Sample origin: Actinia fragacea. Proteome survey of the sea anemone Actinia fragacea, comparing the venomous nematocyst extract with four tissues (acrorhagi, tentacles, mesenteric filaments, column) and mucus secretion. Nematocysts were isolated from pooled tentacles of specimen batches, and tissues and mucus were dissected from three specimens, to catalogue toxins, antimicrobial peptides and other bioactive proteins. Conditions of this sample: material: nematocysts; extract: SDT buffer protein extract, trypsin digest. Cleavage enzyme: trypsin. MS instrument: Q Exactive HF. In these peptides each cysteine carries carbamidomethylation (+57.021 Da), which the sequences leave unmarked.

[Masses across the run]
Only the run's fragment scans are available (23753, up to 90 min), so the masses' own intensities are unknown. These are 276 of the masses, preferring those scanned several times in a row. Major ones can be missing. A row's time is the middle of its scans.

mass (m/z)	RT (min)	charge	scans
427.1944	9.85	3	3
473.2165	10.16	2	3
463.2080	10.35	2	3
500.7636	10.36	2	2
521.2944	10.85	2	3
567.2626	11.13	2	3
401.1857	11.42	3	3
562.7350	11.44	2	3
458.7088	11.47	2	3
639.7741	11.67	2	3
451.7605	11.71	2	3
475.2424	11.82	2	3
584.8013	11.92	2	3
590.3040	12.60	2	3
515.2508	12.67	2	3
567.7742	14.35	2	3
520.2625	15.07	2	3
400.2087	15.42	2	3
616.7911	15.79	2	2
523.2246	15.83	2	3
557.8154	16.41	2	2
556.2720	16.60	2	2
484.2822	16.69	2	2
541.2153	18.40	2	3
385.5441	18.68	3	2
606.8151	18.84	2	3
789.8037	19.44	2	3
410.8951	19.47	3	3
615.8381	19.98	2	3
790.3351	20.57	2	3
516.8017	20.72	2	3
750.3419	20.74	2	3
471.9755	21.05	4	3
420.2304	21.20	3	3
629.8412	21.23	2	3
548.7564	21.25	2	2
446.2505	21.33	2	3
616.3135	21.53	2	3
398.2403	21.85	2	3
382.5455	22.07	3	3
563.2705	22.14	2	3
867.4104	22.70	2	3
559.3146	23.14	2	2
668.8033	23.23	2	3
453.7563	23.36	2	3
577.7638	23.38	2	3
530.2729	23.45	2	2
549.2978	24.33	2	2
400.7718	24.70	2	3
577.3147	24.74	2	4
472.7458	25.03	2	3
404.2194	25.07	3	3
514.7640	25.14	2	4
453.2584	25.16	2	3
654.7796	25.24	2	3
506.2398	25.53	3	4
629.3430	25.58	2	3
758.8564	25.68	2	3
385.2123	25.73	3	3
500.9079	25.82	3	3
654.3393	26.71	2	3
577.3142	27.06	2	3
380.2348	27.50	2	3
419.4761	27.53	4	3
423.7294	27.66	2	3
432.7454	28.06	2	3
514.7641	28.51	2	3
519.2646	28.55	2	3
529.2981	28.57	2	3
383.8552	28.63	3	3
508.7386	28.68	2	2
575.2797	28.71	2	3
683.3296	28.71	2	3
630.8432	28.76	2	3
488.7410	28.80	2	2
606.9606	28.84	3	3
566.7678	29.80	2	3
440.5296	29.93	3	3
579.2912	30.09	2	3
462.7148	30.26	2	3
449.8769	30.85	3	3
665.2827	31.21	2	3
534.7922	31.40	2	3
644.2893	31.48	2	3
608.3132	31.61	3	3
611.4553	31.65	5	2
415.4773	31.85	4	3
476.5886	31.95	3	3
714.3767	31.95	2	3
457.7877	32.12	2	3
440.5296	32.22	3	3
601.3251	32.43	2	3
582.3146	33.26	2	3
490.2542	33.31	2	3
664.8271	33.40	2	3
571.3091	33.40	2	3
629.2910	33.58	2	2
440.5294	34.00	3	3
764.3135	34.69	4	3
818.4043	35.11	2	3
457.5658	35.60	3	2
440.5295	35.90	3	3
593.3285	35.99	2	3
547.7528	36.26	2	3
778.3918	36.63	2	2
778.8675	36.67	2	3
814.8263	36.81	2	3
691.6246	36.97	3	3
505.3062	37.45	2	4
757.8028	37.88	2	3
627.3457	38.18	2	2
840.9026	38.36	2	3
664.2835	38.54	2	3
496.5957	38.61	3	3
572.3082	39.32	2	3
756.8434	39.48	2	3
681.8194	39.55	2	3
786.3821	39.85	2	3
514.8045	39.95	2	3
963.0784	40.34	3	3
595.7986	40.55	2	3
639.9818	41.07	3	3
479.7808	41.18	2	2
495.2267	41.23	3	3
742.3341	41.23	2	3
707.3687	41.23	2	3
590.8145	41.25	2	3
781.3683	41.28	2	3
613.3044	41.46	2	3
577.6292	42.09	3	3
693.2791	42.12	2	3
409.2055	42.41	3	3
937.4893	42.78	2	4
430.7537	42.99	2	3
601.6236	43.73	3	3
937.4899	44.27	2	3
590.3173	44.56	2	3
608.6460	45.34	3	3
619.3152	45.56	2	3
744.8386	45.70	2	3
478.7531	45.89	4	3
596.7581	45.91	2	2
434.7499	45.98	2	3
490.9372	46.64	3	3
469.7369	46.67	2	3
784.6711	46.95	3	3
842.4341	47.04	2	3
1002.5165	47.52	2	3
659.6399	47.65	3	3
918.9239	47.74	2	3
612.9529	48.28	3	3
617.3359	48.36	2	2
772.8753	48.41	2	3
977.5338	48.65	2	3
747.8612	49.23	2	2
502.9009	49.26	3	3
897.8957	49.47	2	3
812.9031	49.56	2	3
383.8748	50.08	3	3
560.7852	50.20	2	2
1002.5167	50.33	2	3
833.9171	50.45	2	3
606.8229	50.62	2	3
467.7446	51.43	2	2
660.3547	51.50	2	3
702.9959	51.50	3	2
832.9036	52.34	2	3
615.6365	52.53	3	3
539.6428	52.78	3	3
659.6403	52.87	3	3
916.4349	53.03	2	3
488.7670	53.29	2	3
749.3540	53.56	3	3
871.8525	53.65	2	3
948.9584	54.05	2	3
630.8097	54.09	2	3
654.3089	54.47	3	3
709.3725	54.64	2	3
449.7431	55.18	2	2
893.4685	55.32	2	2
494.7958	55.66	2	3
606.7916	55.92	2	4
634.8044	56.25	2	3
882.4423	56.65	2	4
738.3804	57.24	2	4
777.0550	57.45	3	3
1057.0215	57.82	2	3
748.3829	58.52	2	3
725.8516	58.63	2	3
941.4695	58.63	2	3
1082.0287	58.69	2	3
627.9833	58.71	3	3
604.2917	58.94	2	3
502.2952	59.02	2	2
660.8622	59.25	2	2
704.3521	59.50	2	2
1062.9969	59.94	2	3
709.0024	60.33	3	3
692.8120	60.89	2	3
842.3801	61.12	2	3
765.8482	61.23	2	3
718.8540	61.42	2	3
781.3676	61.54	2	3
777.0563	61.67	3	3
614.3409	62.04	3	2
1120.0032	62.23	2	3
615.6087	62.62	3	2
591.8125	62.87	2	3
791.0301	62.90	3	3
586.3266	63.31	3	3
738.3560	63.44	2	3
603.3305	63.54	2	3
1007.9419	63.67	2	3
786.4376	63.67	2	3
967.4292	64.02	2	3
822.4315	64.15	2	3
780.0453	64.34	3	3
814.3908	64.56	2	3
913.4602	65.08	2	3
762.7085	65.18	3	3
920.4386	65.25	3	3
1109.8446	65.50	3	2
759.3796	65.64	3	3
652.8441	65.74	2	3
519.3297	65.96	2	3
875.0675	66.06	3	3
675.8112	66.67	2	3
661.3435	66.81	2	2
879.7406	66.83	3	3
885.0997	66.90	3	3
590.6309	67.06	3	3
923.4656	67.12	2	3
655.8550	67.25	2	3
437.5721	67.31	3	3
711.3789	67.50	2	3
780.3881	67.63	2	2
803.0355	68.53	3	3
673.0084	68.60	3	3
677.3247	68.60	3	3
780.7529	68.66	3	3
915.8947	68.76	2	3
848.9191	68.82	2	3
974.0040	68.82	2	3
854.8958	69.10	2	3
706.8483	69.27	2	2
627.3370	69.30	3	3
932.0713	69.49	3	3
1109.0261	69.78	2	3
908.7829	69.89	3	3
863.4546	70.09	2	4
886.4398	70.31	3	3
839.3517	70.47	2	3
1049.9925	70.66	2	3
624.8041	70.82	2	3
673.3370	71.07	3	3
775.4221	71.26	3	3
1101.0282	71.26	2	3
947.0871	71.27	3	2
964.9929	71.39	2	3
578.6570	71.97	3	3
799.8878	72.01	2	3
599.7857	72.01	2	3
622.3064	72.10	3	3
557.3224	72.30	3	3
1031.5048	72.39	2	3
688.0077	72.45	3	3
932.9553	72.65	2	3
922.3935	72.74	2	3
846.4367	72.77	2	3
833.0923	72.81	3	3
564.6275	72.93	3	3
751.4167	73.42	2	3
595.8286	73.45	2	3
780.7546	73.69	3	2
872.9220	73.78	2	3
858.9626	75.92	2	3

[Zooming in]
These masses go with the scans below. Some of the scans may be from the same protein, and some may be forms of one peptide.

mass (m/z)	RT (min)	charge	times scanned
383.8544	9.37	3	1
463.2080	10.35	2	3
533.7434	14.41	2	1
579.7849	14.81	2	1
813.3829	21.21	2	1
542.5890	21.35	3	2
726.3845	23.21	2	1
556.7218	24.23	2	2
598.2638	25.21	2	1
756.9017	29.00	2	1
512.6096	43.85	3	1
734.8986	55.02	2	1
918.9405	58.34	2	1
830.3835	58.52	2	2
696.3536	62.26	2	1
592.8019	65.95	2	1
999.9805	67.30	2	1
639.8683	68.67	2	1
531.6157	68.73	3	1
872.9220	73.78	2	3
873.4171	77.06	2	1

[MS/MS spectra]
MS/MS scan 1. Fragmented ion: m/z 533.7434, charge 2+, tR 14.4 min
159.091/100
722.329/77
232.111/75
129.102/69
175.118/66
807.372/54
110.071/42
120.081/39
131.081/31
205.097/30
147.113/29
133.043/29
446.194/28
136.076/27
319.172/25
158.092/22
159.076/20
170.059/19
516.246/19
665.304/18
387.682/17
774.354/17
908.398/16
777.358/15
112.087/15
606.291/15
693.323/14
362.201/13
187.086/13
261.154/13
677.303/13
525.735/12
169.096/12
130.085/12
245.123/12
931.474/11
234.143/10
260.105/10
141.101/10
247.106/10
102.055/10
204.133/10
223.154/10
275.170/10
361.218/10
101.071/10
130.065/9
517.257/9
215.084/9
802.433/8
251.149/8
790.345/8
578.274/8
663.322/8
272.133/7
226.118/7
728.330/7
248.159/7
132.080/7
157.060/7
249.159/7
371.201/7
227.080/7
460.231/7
Candidates:
- SAWGSSESGAK (prob. 99%)
Source protein: Uncharacterized protein LOC116292763 (LOC116292763, A0A6P8HTG2, Actinia tenebrosa)
Peak labels: 147.11 y1, 275.17 y3, 362.20 y4, 578.27 y6, 665.30 y7, 722.33 y8, 908.40 y9, 159.08 b2, 129.10 y1-H2O, 130.09 y1-NH3, 446.19 y9-NH3^2, 131.08 a2, 102.06 imm E, 159.09 imm W

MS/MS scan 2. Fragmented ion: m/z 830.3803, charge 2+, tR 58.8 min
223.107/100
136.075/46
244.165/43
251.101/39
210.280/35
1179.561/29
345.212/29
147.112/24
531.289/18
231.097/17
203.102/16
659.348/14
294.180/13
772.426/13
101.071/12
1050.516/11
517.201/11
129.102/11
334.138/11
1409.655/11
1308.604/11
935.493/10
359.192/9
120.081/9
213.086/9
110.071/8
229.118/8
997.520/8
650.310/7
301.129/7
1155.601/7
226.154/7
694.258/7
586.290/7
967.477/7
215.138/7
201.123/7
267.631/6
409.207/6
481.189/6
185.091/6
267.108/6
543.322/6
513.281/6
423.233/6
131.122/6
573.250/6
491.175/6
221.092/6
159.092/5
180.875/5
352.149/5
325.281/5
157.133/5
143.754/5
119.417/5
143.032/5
Candidates:
- SYTEEDYLQWTPK (prob. 99%)
Source protein: Uncharacterized protein LOC116293896 (LOC116293896, A0A6P8HQ79, Actinia tenebrosa)
Peak labels: 147.11 y1, 244.17 y2, 345.21 y3, 531.29 y4, 659.35 y5, 772.43 y6, 935.49 y7, 1050.52 y8, 1179.56 y9, 1308.60 y10, 1409.66 y11, 251.10 b2, 352.15 b3, 481.19 b4, 129.10 y1-H2O, 226.15 y2-H2O, 513.28 y4-H2O, 334.14 b3-H2O, 223.11 a2, 203.10 internal TE-CO, 213.09 internal TE-H2O, 231.10 internal TE, 101.07 imm Q, 136.08 imm Y, 159.09 imm W

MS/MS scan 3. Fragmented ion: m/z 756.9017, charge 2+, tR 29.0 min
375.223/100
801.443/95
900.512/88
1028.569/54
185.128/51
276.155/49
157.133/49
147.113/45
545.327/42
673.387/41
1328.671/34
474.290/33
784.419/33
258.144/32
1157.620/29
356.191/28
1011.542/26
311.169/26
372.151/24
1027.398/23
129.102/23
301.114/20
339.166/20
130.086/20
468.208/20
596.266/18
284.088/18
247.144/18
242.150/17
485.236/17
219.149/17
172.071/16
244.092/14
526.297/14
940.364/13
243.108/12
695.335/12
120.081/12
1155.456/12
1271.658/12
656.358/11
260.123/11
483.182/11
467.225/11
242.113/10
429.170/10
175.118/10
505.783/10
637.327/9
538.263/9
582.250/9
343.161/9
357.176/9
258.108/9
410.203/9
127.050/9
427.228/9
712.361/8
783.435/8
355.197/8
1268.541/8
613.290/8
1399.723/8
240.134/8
Candidates:
- IAGNEQVQQAVIDK (prob. 99%)
Source protein: Uncharacterized protein LOC116292763 (LOC116292763, A0A6P8HTG2, Actinia tenebrosa)
Peak labels: 147.11 y1, 375.22 y3, 474.29 y4, 545.33 y5, 673.39 y6, 801.44 y7, 900.51 y8, 1028.57 y9, 1157.62 y10, 1271.66 y11, 1328.67 y12, 1399.72 y13, 185.13 b2, 242.15 b3, 356.19 b4, 485.24 b5, 613.29 b6, 712.36 b7, 129.10 y1-H2O, 130.09 y1-NH3, 656.36 y6-NH3, 783.44 y7-H2O, 784.42 y7-NH3, 1011.54 y9-NH3, 505.78 y9-H2O^2, 339.17 b4-NH3, 467.23 b5-H2O, 468.21 b5-NH3, 596.27 b6-NH3, 695.34 b7-NH3, 157.13 a2, 172.07 internal GN, 243.11 internal AGN, 244.09 internal NE, 258.11 internal EQ, 301.11 internal GNE, 357.18 internal EQV, 372.15 internal NEQ, 427.23 internal VQQA, 429.17 internal GNEQ
Apparently also in the isolation window: FVIQSCDSSDTGAK (2+), giving 247.14 b2, 940.36 y9, 1027.40 y10, 1155.46 y11, 1268.54 y12

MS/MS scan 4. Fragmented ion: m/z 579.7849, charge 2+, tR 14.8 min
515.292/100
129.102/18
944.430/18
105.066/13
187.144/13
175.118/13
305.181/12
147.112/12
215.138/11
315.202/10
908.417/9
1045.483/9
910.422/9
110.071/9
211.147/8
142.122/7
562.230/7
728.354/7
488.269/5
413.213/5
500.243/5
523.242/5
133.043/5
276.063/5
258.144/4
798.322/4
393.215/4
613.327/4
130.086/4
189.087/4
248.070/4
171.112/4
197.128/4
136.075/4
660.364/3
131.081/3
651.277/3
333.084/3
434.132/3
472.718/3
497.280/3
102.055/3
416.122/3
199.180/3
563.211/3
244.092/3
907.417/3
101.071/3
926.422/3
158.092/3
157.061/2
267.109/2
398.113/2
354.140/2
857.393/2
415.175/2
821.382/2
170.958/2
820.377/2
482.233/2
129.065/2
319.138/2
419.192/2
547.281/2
Candidates:
- ITSEDLSHEK (prob. 99%)
Source protein: Dimethylglycine dehydrogenase, mitochondrial-like (LOC116305412, A0A6P8IV34, Actinia tenebrosa)
Peak labels: 147.11 y1, 413.21 y3, 500.24 y4, 613.33 y5, 728.35 y6, 857.39 y7, 944.43 y8, 472.72 y8^2, 1045.48 y9, 523.24 y9^2, 215.14 b2, 129.10 y1-H2O, 130.09 y1-NH3, 258.14 y2-H2O, 482.23 y4-H2O, 926.42 y8-H2O, 197.13 b2-H2O, 187.14 a2, 354.14 internal SHE, 102.06 imm E, 110.07 imm H

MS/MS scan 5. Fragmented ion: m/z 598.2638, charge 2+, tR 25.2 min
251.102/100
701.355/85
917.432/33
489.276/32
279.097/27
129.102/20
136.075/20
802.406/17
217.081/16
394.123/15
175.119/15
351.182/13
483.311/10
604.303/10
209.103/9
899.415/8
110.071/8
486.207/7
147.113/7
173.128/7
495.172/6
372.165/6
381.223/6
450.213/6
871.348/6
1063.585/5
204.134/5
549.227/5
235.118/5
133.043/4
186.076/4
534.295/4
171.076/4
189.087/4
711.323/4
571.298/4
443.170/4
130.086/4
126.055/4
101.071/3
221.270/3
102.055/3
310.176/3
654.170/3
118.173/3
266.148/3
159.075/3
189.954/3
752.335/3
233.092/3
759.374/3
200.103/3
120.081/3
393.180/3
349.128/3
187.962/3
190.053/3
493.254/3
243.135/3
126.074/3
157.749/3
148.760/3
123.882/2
Candidates:
- DYDTPDGTGVR (prob. 99%)
Source protein: UDP-glucose 4-epimerase (LOC116288782, A0A6P8H534, Actinia tenebrosa)
Peak labels: 175.12 y1, 489.28 y5, 604.30 y6, 701.36 y7, 351.18 y7^2, 802.41 y8, 917.43 y9, 279.10 b2, 394.12 b3, 495.17 b4, 899.42 y9-H2O, 450.21 y9-H2O^2, 251.10 a2, 159.08 internal GT, 189.09 internal DT-CO, 217.08 internal DT, 136.08 imm Y

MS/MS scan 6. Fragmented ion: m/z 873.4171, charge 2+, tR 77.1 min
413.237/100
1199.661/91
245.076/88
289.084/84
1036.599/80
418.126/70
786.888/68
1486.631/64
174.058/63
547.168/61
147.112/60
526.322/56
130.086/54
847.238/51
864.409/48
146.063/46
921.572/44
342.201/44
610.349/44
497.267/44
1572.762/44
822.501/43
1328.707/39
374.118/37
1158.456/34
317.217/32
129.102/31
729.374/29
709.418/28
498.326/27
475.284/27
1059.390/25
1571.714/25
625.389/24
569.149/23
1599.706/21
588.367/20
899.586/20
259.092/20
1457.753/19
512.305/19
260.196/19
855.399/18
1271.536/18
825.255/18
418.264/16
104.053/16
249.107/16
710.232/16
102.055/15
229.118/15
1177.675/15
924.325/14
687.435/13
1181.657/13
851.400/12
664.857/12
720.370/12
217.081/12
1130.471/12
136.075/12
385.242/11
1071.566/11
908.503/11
Candidates:
- MN[Deamidated]EEYDYIVLGTGLK (prob. 95%)
Source protein: Rab GDP dissociation inhibitor (LOC116298195, A0A6P8IC16, Actinia tenebrosa)
Peak labels: 147.11 y1, 260.20 y2, 317.22 y3, 418.26 y4, 475.28 y5, 588.37 y6, 687.44 y7, 1059.39 b8, 1158.46 b9, 1271.54 b10, 1486.63 b13, 1599.71 b14, 129.10 y1-H2O, 130.09 y1-NH3, 1130.47 a9, 1571.71 a14, 864.41 p-H2O^2, 374.12 internal N[Deamidated]EE, 102.06 imm E, 104.05 imm M, 136.08 imm Y

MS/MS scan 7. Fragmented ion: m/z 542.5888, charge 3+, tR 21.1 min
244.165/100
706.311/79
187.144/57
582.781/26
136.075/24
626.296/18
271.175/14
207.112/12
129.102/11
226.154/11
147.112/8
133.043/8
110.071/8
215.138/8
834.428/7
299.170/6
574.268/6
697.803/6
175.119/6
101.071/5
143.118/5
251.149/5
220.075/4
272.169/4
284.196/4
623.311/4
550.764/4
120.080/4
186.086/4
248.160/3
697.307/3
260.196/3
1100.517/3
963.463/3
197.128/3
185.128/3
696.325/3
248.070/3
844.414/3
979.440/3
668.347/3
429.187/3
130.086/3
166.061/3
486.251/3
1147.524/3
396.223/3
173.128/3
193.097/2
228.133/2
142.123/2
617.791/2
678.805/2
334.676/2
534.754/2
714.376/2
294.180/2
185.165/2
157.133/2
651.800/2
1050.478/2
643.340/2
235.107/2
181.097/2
Candidates:
- TICSPAGCRPTYSR (prob. 90%)
Source protein: Uncharacterized protein LOC116297518 (LOC116297518, A0A6P8I943, Actinia tenebrosa)
Peak labels: 175.12 y1, 623.31 y5, 582.78 y10^2, 626.30 y11^2, 706.31 y12^2, 215.14 b2, 979.44 y8-NH3, 1050.48 y9-NH3, 1147.52 y10-NH3, 574.27 y10-NH3^2, 697.31 y12-H2O^2, 697.80 y12-NH3^2, 197.13 b2-H2O, 187.14 a2, 220.08 internal CS-CO, 248.07 internal CS, 133.04 imm C(cam), 136.08 imm Y

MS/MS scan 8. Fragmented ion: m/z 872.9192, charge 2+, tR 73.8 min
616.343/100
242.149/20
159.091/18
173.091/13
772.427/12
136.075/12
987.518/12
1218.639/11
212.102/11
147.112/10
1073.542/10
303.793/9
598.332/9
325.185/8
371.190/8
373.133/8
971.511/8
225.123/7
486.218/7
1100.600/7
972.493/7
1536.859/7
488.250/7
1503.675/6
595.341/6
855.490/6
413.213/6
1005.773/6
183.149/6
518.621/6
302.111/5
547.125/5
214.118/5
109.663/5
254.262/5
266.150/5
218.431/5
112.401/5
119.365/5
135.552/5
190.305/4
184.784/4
Candidates:
- IQEDWWDGVPPAFGK (prob. 99%)
Source protein: Dimethylglycine dehydrogenase, mitochondrial-like (LOC116305412, A0A6P8IV34, Actinia tenebrosa)
Peak labels: 147.11 y1, 616.34 y6, 772.43 y8, 1073.54 y10, 1503.68 y13, 242.15 b2, 371.19 b3, 486.22 b4, 225.12 b2-NH3, 266.15 internal PPA, 302.11 internal DW, 373.13 internal QED, 159.09 imm W

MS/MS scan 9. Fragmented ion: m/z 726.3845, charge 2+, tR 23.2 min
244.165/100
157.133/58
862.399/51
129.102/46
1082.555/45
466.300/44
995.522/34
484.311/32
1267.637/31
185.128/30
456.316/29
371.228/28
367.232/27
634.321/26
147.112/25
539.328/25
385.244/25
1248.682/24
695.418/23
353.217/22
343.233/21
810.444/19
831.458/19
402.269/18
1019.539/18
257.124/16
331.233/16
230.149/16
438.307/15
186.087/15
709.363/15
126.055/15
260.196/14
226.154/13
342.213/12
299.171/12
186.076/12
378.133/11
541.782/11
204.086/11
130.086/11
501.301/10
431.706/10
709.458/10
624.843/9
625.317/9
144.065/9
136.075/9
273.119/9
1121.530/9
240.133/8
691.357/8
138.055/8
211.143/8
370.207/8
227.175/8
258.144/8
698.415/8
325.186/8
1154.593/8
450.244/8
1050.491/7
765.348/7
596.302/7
Candidates:
- ALGGASGQDGVHAALK (prob. 99%)
Source protein: Transgelin (LOC116290234, A0A6P8HBT5, Actinia tenebrosa)
Peak labels: 147.11 y1, 260.20 y2, 331.23 y3, 402.27 y4, 539.33 y5, 695.42 y7, 810.44 y8, 995.52 y10, 1082.56 y11, 541.78 y11^2, 1267.64 y14, 634.32 y14^2, 185.13 b2, 299.17 b4, 370.21 b5, 1050.49 b12, 1121.53 b13, 129.10 y1-H2O, 130.09 y1-NH3, 385.24 y4-NH3, 625.32 y14-H2O^2, 157.13 a2, 342.21 a5, 186.09 internal GGA, 273.12 internal SGQ

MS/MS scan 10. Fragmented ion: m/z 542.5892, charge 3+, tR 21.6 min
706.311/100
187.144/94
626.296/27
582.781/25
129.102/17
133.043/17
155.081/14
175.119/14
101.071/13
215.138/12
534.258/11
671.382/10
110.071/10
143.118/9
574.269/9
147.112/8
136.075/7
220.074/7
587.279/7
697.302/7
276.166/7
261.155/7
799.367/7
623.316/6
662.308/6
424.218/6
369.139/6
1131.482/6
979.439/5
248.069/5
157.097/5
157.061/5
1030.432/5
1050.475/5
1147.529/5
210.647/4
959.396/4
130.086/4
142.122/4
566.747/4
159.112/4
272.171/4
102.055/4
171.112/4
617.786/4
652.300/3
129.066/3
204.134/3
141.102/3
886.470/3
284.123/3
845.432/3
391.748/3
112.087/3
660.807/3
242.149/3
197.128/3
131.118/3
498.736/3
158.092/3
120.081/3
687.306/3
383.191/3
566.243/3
The same precursor as scan 7. The peaks in common include scan 7's b2, y1, y5, y10^2, y11^2 and y12^2.
Candidates:
- TICSPAGCRPTYSR (prob. 99%)
Source protein: Uncharacterized protein LOC116297518 (LOC116297518, A0A6P8I943, Actinia tenebrosa)
Peak labels: 175.12 y1, 623.32 y5, 498.74 y8^2, 534.26 y9^2, 582.78 y10^2, 626.30 y11^2, 706.31 y12^2, 215.14 b2, 687.31 b7, 158.09 y1-NH3, 979.44 y8-NH3, 1050.48 y9-NH3, 1147.53 y10-NH3, 574.27 y10-NH3^2, 617.79 y11-NH3^2, 697.30 y12-H2O^2, 197.13 b2-H2O, 187.14 a2, 101.07 internal AG-CO, 129.07 internal AG, 220.07 internal CS-CO, 248.07 internal CS, 112.09 imm R-NH3, 133.04 imm C(cam), 136.08 imm Y

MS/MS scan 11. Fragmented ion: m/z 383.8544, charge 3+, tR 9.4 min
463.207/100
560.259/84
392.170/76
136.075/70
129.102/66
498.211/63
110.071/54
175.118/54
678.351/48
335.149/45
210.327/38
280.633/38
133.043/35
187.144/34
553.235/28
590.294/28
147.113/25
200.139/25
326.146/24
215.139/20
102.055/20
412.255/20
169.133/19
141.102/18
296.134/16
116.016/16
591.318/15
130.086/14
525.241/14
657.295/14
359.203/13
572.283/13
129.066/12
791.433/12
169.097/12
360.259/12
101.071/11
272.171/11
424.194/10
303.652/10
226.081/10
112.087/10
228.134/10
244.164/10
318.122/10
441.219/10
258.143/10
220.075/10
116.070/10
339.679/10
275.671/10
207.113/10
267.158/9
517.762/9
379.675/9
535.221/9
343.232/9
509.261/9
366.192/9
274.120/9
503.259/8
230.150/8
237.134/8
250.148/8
Candidates:
- KTICSPAGCR (prob. 99%)
Source protein: Uncharacterized protein LOC116297518 (LOC116297518, A0A6P8I943, Actinia tenebrosa)
Peak labels: 175.12 y1, 335.15 y2, 392.17 y3, 463.21 y4, 560.26 y5, 280.63 y5^2, 230.15 b2, 343.23 b3, 503.26 b4, 590.29 b5, 318.12 y2-NH3, 572.28 b5-H2O, 112.09 imm R-NH3, 133.04 imm C(cam)

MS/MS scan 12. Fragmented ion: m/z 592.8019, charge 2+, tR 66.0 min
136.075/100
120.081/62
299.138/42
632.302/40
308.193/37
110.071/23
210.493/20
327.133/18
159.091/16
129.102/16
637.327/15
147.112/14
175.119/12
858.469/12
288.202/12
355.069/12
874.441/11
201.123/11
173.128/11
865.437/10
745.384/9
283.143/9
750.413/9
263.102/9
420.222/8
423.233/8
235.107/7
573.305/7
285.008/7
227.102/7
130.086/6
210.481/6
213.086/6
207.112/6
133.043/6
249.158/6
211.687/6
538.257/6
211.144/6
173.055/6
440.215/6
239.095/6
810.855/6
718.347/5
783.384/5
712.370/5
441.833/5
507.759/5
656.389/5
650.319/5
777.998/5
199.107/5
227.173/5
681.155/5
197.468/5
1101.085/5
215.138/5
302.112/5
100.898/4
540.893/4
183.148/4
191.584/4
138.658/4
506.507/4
Candidates:
- YYLLPDWSK (prob. 98%)
Source protein: Transporter (LOC116304993, A0A6P8IXA0, Actinia tenebrosa)
Peak labels: 147.11 y1, 420.22 y3, 632.30 y5, 745.38 y6, 858.47 y7, 327.13 b2, 440.22 b3, 129.10 y1-H2O, 130.09 y1-NH3, 299.14 a2, 136.08 imm Y, 159.09 imm W

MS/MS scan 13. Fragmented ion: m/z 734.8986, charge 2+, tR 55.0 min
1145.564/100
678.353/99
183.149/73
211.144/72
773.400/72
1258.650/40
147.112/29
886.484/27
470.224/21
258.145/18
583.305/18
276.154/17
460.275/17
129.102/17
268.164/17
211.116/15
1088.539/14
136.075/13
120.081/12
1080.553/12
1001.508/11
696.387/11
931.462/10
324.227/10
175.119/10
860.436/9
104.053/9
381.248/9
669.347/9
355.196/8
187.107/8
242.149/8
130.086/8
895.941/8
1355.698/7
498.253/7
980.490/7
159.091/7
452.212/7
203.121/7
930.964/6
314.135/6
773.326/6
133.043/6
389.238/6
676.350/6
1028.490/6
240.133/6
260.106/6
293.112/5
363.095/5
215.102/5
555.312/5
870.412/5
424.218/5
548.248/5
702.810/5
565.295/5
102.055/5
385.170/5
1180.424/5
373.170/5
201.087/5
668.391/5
Candidates:
- IPLGSDLPTDAIEK (prob. 99%)
Source protein: Uncharacterized protein LOC116299562 (LOC116299562, A0A6P8IA97, Actinia tenebrosa)
Peak labels: 147.11 y1, 276.15 y2, 389.24 y3, 460.28 y4, 676.35 y6, 773.40 y7, 886.48 y8, 1001.51 y9, 1088.54 y10, 1145.56 y11, 1258.65 y12, 1355.70 y13, 678.35 y13^2, 211.14 b2, 324.23 b3, 381.25 b4, 583.31 b6, 696.39 b7, 1080.55 b11, 129.10 y1-H2O, 130.09 y1-NH3, 258.15 y2-H2O, 669.35 y13-H2O^2, 565.30 b6-H2O, 183.15 a2, 555.31 a6, 668.39 a7, 268.16 internal PLG, 314.14 internal PTD, 355.20 internal PLGS, 373.17 internal LGSD, 385.17 internal PTDA, 470.22 internal PLGSD, 498.25 internal PTDAI, 102.06 imm E

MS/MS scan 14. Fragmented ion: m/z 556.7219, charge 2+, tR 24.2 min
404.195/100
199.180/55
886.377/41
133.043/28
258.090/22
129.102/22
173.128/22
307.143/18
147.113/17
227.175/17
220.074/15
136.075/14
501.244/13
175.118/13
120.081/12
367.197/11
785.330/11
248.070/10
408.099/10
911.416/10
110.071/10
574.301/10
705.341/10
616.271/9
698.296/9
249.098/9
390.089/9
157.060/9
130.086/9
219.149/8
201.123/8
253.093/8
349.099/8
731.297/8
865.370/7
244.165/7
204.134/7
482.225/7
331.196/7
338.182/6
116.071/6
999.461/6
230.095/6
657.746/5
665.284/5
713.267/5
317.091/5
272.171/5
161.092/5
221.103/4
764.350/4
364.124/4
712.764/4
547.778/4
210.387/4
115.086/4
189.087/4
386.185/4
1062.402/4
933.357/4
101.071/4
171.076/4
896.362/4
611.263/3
Candidates:
- CSCMGIPCK (prob. 99%)
Source protein: Uncharacterized protein LOC116297518 (LOC116297518, A0A6P8I943, Actinia tenebrosa)
Peak labels: 147.11 y1, 307.14 y2, 404.20 y3, 574.30 y5, 705.34 y6, 865.37 y7, 248.07 b2, 408.10 b3, 129.10 y1-H2O, 130.09 y1-NH3, 386.19 y3-H2O, 390.09 b3-H2O, 133.04 a1, 220.07 a2, 349.10 internal CMG
Apparently also in the isolation window: LLTSSEDYGK (2+), giving 204.13 y2, 227.18 b2, 367.20 y3, 482.23 y4, 611.26 y5, 698.30 y6, 785.33 y7, 886.38 y8, 999.46 y9

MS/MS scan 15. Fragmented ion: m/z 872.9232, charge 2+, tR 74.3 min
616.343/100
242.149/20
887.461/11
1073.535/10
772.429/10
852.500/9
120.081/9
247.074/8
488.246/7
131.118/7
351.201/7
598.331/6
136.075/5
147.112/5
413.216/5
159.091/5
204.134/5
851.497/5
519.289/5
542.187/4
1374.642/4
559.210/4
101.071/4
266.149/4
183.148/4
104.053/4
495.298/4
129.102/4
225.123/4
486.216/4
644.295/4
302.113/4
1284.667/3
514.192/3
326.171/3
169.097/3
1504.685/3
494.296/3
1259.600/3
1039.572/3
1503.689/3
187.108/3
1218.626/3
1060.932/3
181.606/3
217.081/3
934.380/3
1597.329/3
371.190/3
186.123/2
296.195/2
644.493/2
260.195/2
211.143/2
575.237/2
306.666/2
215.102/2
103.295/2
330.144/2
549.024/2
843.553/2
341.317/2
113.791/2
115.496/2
The same precursor as scan 8. Recurring here: that scan's b2, b3, b4, y1, y6, y8, y10 and y13.
Candidates:
- IQEDWWDGVPPAFGK (prob. 99%)
Source protein: Dimethylglycine dehydrogenase, mitochondrial-like (LOC116305412, A0A6P8IV34, Actinia tenebrosa)
Peak labels: 147.11 y1, 204.13 y2, 351.20 y3, 519.29 y5, 616.34 y6, 772.43 y8, 887.46 y9, 1073.54 y10, 1259.60 y11, 1374.64 y12, 1503.69 y13, 242.15 b2, 371.19 b3, 486.22 b4, 129.10 y1-H2O, 186.12 y2-H2O, 187.11 y2-NH3, 225.12 b2-NH3, 169.10 internal PA, 266.15 internal PPA, 302.11 internal DW, 413.22 internal PPAF, 559.21 internal QEDW, 101.07 imm Q, 120.08 imm F, 159.09 imm W, 1504.69 y13 iso1

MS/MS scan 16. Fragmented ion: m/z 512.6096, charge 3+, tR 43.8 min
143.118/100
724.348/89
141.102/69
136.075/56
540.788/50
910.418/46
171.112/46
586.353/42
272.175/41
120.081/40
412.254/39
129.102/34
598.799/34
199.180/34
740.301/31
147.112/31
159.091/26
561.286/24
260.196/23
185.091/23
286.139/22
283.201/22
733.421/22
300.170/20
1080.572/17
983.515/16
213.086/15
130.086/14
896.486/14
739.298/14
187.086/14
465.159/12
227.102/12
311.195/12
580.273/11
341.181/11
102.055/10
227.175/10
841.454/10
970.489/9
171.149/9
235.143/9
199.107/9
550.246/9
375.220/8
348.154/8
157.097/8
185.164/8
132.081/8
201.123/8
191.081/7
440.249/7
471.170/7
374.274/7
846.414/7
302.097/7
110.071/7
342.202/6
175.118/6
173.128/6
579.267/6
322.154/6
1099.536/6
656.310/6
Candidates:
- AVIGDPSYFPDKVK (prob. 99%)
Source protein: Rab GDP dissociation inhibitor (LOC116298195, A0A6P8IC16, Actinia tenebrosa)
Peak labels: 147.11 y1, 374.27 y3, 586.35 y5, 733.42 y6, 896.49 y7, 983.52 y8, 1080.57 y9, 540.79 y9^2, 171.11 b2, 129.10 y1-H2O, 130.09 y1-NH3, 143.12 a2, 286.14 internal IGD, 341.18 internal PDK, 348.15 internal PSY, 440.25 internal PDKV, 120.08 imm F, 136.08 imm Y

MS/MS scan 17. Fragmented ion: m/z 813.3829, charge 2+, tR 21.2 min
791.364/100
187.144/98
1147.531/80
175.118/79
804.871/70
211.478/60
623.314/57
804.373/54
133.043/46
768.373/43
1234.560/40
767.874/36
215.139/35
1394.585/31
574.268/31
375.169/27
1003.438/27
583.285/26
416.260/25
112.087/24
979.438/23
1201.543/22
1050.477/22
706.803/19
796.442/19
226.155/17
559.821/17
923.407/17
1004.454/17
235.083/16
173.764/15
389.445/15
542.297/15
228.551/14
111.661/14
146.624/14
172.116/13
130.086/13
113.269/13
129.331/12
Same neutral mass as scan 10, at another charge and at about the same time. The peaks in common include scan 10's b2, y1 and y5.
Candidates:
- TICSPAGCRPTYSR (prob. 90%)
Source protein: Uncharacterized protein LOC116297518 (LOC116297518, A0A6P8I943, Actinia tenebrosa)
Peak labels: 175.12 y1, 623.31 y5, 215.14 b2, 375.17 b3, 1003.44 b9, 1201.54 b11, 979.44 y8-NH3, 1050.48 y9-NH3, 1147.53 y10-NH3, 574.27 y10-NH3^2, 1234.56 y11-NH3, 1394.59 y12-NH3, 187.14 a2, 804.37 p-H2O^2, 804.87 p-NH3^2, 112.09 imm R-NH3, 133.04 imm C(cam)

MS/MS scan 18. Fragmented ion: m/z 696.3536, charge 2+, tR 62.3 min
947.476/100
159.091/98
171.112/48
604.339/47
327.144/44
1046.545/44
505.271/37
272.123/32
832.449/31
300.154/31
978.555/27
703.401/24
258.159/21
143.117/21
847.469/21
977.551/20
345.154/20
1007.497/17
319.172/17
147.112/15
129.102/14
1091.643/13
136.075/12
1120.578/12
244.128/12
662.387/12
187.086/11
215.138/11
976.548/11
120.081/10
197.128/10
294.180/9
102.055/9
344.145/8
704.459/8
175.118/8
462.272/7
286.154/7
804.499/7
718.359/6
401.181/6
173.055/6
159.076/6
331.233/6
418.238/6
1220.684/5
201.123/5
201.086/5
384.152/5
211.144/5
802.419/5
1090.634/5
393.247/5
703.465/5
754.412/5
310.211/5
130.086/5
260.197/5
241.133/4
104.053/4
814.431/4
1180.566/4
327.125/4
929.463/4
Candidates:
- DGVLCGQSLMALK (prob. 90%)
Source protein: Blue chromoprotein 2 (A0A1D7XF02, Actinia tenebrosa)
Peak labels: 147.11 y1, 260.20 y2, 331.23 y3, 462.27 y4, 662.39 y6, 847.47 y8, 1007.50 y9, 1120.58 y10, 173.06 b2, 272.12 b3, 129.10 y1-H2O, 130.09 y1-NH3, 244.13 a3, 104.05 imm M
Apparently also in the isolation window: GTWVDEVVSVSGR (2+), giving 159.08 b2, 175.12 y1, 319.17 y3, 345.15 b3, 418.24 y4, 505.27 y5, 604.34 y6, 832.45 y8, 947.48 y9, 1046.55 y10

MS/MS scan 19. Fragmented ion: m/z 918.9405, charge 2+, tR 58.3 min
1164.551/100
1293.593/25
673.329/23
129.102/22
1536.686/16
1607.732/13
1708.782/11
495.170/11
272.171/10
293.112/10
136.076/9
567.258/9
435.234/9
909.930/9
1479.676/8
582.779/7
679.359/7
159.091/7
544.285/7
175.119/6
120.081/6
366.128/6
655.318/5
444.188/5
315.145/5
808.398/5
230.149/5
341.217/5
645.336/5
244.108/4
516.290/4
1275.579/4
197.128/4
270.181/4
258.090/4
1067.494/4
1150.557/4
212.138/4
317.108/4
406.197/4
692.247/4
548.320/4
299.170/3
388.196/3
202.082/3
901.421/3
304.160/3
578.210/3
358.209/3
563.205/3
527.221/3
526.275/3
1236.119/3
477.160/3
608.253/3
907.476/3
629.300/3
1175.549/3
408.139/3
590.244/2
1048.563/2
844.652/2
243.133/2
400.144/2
Candidates:
- KTAGWEPCVEMLYPR (prob. 99%)
Source protein: Blue chromoprotein 2 (A0A1D7XF02, Actinia tenebrosa)
Peak labels: 175.12 y1, 272.17 y2, 435.23 y3, 548.32 y4, 679.36 y5, 808.40 y6, 907.48 y7, 1067.49 y8, 1164.55 y9, 582.78 y9^2, 1293.59 y10, 1479.68 y11, 1536.69 y12, 1607.73 y13, 1708.78 y14, 230.15 b2, 358.21 b4, 544.29 b5, 673.33 b6, 1275.58 y10-H2O, 212.14 b2-H2O, 526.28 b5-H2O, 655.32 b6-H2O, 516.29 a5, 645.34 a6, 909.93 p-H2O^2, 244.11 internal GW, 258.09 internal PC, 315.15 internal AGW, 444.19 internal AGWE, 136.08 imm Y, 159.09 imm W

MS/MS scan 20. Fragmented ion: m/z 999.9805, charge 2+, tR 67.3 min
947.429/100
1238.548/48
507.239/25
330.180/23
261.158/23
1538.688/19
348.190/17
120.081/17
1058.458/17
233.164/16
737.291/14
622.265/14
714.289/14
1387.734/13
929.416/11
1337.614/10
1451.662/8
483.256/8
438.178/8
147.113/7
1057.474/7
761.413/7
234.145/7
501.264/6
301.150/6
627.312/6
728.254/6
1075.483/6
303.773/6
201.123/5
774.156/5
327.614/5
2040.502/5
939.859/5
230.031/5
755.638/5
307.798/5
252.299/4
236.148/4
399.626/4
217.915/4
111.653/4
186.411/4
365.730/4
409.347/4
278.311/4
Candidates:
- FLSISNVYQPLDDGTDSK (prob. 90%)
Source protein: Rab GDP dissociation inhibitor (LOC116298195, A0A6P8IC16, Actinia tenebrosa)
Peak labels: 147.11 y1, 234.15 y2, 507.24 y5, 622.27 y6, 737.29 y7, 947.43 y9, 1075.48 y10, 1238.55 y11, 1337.61 y12, 1451.66 y13, 1538.69 y14, 261.16 b2, 348.19 b3, 761.41 b7, 929.42 y9-H2O, 1057.47 y10-H2O, 1058.46 y10-NH3, 330.18 b3-H2O, 233.16 a2, 201.12 internal LS, 301.15 internal SNV, 120.08 imm F

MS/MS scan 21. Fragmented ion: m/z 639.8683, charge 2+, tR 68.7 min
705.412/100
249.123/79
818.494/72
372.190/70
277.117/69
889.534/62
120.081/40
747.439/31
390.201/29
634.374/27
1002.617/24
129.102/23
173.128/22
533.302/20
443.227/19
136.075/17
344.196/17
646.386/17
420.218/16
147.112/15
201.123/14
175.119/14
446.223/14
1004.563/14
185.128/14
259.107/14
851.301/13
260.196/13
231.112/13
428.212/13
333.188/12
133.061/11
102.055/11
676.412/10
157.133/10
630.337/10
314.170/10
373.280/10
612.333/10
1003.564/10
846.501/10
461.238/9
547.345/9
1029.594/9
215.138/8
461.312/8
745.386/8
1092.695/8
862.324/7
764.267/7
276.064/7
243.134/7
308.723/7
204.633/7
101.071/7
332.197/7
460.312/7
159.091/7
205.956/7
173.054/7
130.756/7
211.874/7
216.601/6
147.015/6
Candidates:
- EFLAIASSSLLK (prob. 99%)
Source protein: Nck-associated protein 1 homolog isoform X1 (LOC116294716, A0A6P8HRS6, Actinia tenebrosa)
Peak labels: 147.11 y1, 260.20 y2, 373.28 y3, 460.31 y4, 547.35 y5, 634.37 y6, 705.41 y7, 818.49 y8, 889.53 y9, 1002.62 y10, 277.12 b2, 390.20 b3, 461.24 b4, 129.10 y1-H2O, 259.11 b2-H2O, 372.19 b3-H2O, 443.23 b4-H2O, 102.06 a1, 249.12 a2, 157.13 internal LA-CO, 173.13 internal SL-CO, 185.13 internal LA, 201.12 internal SL, 332.20 internal FLA, 120.08 imm F

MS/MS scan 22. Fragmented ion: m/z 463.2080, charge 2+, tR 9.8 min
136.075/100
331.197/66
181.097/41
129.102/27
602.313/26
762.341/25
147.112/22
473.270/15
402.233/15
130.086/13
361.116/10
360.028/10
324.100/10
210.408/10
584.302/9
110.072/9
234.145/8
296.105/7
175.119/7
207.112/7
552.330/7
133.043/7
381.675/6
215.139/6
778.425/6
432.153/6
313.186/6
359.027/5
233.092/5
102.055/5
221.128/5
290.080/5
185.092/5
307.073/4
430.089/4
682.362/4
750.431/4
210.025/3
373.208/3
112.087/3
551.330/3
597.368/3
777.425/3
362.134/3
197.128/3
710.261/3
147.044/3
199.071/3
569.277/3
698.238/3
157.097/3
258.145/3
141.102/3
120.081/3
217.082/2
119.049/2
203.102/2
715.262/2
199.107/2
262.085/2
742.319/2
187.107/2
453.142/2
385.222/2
Candidates:
- YCEAAPSK (prob. 99%)
Source protein: Blue chromoprotein 2 (A0A1D7XF02, Actinia tenebrosa)
Peak labels: 147.11 y1, 234.15 y2, 331.20 y3, 402.23 y4, 473.27 y5, 602.31 y6, 762.34 y7, 381.68 y7^2, 324.10 b2, 453.14 b3, 129.10 y1-H2O, 130.09 y1-NH3, 313.19 y3-H2O, 584.30 y6-H2O, 296.11 a2, 157.10 internal PS-CO, 185.09 internal PS, 262.09 internal CE-CO, 290.08 internal CE, 361.12 internal CEA, 432.15 internal CEAA, 102.06 imm E, 133.04 imm C(cam), 136.08 imm Y

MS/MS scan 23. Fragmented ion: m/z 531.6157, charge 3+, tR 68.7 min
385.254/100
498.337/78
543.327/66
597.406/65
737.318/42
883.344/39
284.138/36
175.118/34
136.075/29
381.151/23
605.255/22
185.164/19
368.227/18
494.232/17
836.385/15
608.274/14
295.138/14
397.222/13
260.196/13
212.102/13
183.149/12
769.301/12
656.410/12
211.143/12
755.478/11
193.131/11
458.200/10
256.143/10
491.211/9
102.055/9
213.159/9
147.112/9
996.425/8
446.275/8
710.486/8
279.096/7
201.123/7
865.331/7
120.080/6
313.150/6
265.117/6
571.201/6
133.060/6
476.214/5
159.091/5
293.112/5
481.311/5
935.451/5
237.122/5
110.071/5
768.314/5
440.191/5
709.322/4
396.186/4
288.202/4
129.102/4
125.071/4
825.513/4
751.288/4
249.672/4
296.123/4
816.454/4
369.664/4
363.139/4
Candidates:
- NPTYEYDIVLPIR (prob. 98%)
Source protein: Uncharacterized protein LOC116297518 (LOC116297518, A0A6P8I943, Actinia tenebrosa)
Peak labels: 175.12 y1, 288.20 y2, 385.25 y3, 193.13 y3^2, 498.34 y4, 249.67 y4^2, 597.41 y5, 710.49 y6, 825.51 y7, 212.10 b2, 313.15 b3, 476.21 b4, 605.26 b5, 768.31 b6, 883.34 b7, 996.43 b8, 368.23 y3-NH3, 481.31 y4-NH3, 295.14 b3-H2O, 296.12 b3-NH3, 458.20 b4-H2O, 751.29 b6-NH3, 865.33 b7-H2O, 183.15 internal LP-CO, 185.16 internal IV-CO, 211.14 internal LP, 213.16 internal IV, 237.12 internal TY-CO, 265.12 internal TY, 279.10 internal YD, 293.11 internal YE, 491.21 internal PTYE, 571.20 internal YEYD, 769.30 internal PTYEYD, 102.06 imm E, 136.08 imm Y

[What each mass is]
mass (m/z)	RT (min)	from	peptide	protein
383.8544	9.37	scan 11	KTICSPAGCR	Uncharacterized protein LOC116297518 (A0A6P8I943)
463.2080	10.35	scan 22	YCEAAPSK	Blue chromoprotein 2 (A0A1D7XF02)
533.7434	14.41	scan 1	SAWGSSESGAK	Uncharacterized protein LOC116292763 (A0A6P8HTG2)
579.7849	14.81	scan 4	ITSEDLSHEK	Dimethylglycine dehydrogenase, mitochondrial-like (A0A6P8IV34)
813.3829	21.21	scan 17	TICSPAGCRPTYSR	Uncharacterized protein LOC116297518 (A0A6P8I943)
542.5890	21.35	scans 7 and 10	TICSPAGCRPTYSR	Uncharacterized protein LOC116297518 (A0A6P8I943)
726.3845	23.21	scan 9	ALGGASGQDGVHAALK	Transgelin (A0A6P8HBT5)
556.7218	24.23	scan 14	CSCMGIPCK	Uncharacterized protein LOC116297518 (A0A6P8I943)
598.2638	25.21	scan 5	DYDTPDGTGVR	UDP-glucose 4-epimerase (A0A6P8H534)
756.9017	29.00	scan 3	IAGNEQVQQAVIDK	Uncharacterized protein LOC116292763 (A0A6P8HTG2)
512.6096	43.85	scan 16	AVIGDPSYFPDKVK	Rab GDP dissociation inhibitor (A0A6P8IC16)
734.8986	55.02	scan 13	IPLGSDLPTDAIEK	Uncharacterized protein LOC116299562 (A0A6P8IA97)
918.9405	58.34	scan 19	KTAGWEPCVEMLYPR	Blue chromoprotein 2 (A0A1D7XF02)
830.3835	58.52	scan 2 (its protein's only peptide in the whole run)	SYTEEDYLQWTPK	Uncharacterized protein LOC116293896 (A0A6P8HQ79) (rests on one peptide)
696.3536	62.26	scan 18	DGVLCGQSLMALK	Blue chromoprotein 2 (A0A1D7XF02)
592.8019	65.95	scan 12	YYLLPDWSK	Transporter (A0A6P8IXA0)
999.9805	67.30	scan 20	FLSISNVYQPLDDGTDSK	Rab GDP dissociation inhibitor (A0A6P8IC16)
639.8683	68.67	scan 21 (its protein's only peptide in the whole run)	EFLAIASSSLLK	Nck-associated protein 1 homolog isoform X1 (A0A6P8HRS6) (rests on one peptide)
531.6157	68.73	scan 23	NPTYEYDIVLPIR	Uncharacterized protein LOC116297518 (A0A6P8I943)
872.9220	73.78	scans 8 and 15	IQEDWWDGVPPAFGK	Dimethylglycine dehydrogenase, mitochondrial-like (A0A6P8IV34)
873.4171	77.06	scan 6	MN[Deamidated]EEYDYIVLGTGLK	Rab GDP dissociation inhibitor (A0A6P8IC16)

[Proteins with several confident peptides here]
- Scans 1 and 3: 2 peptides of Uncharacterized protein LOC116292763 (LOC116292763, A0A6P8HTG2, Actinia tenebrosa). These scans cover residues 157-170 and 371-381 of its 1043 residues.
- Scans 4, 8 and 15: 2 peptides of Dimethylglycine dehydrogenase, mitochondrial-like (LOC116305412, A0A6P8IV34, Actinia tenebrosa). These scans cover residues 323-337 and 646-655 of its 869 residues.
- Scans 6, 16 and 20: 3 peptides of Rab GDP dissociation inhibitor (LOC116298195, A0A6P8IC16, Actinia tenebrosa). These scans cover residues 1-15, 278-291 and 379-396 of its 441 residues.
- Scans 7, 10, 11, 14, 17 and 23: 4 peptides of Uncharacterized protein LOC116297518 (LOC116297518, A0A6P8I943, Actinia tenebrosa). These scans cover residues 66-74, 100-114 and 136-148 of its 272 residues.
- Scans 18, 19 and 22: 3 peptides of Blue chromoprotein 2 (A0A1D7XF02, Actinia tenebrosa). These scans cover residues 136-163 and 221-228 of its 232 residues.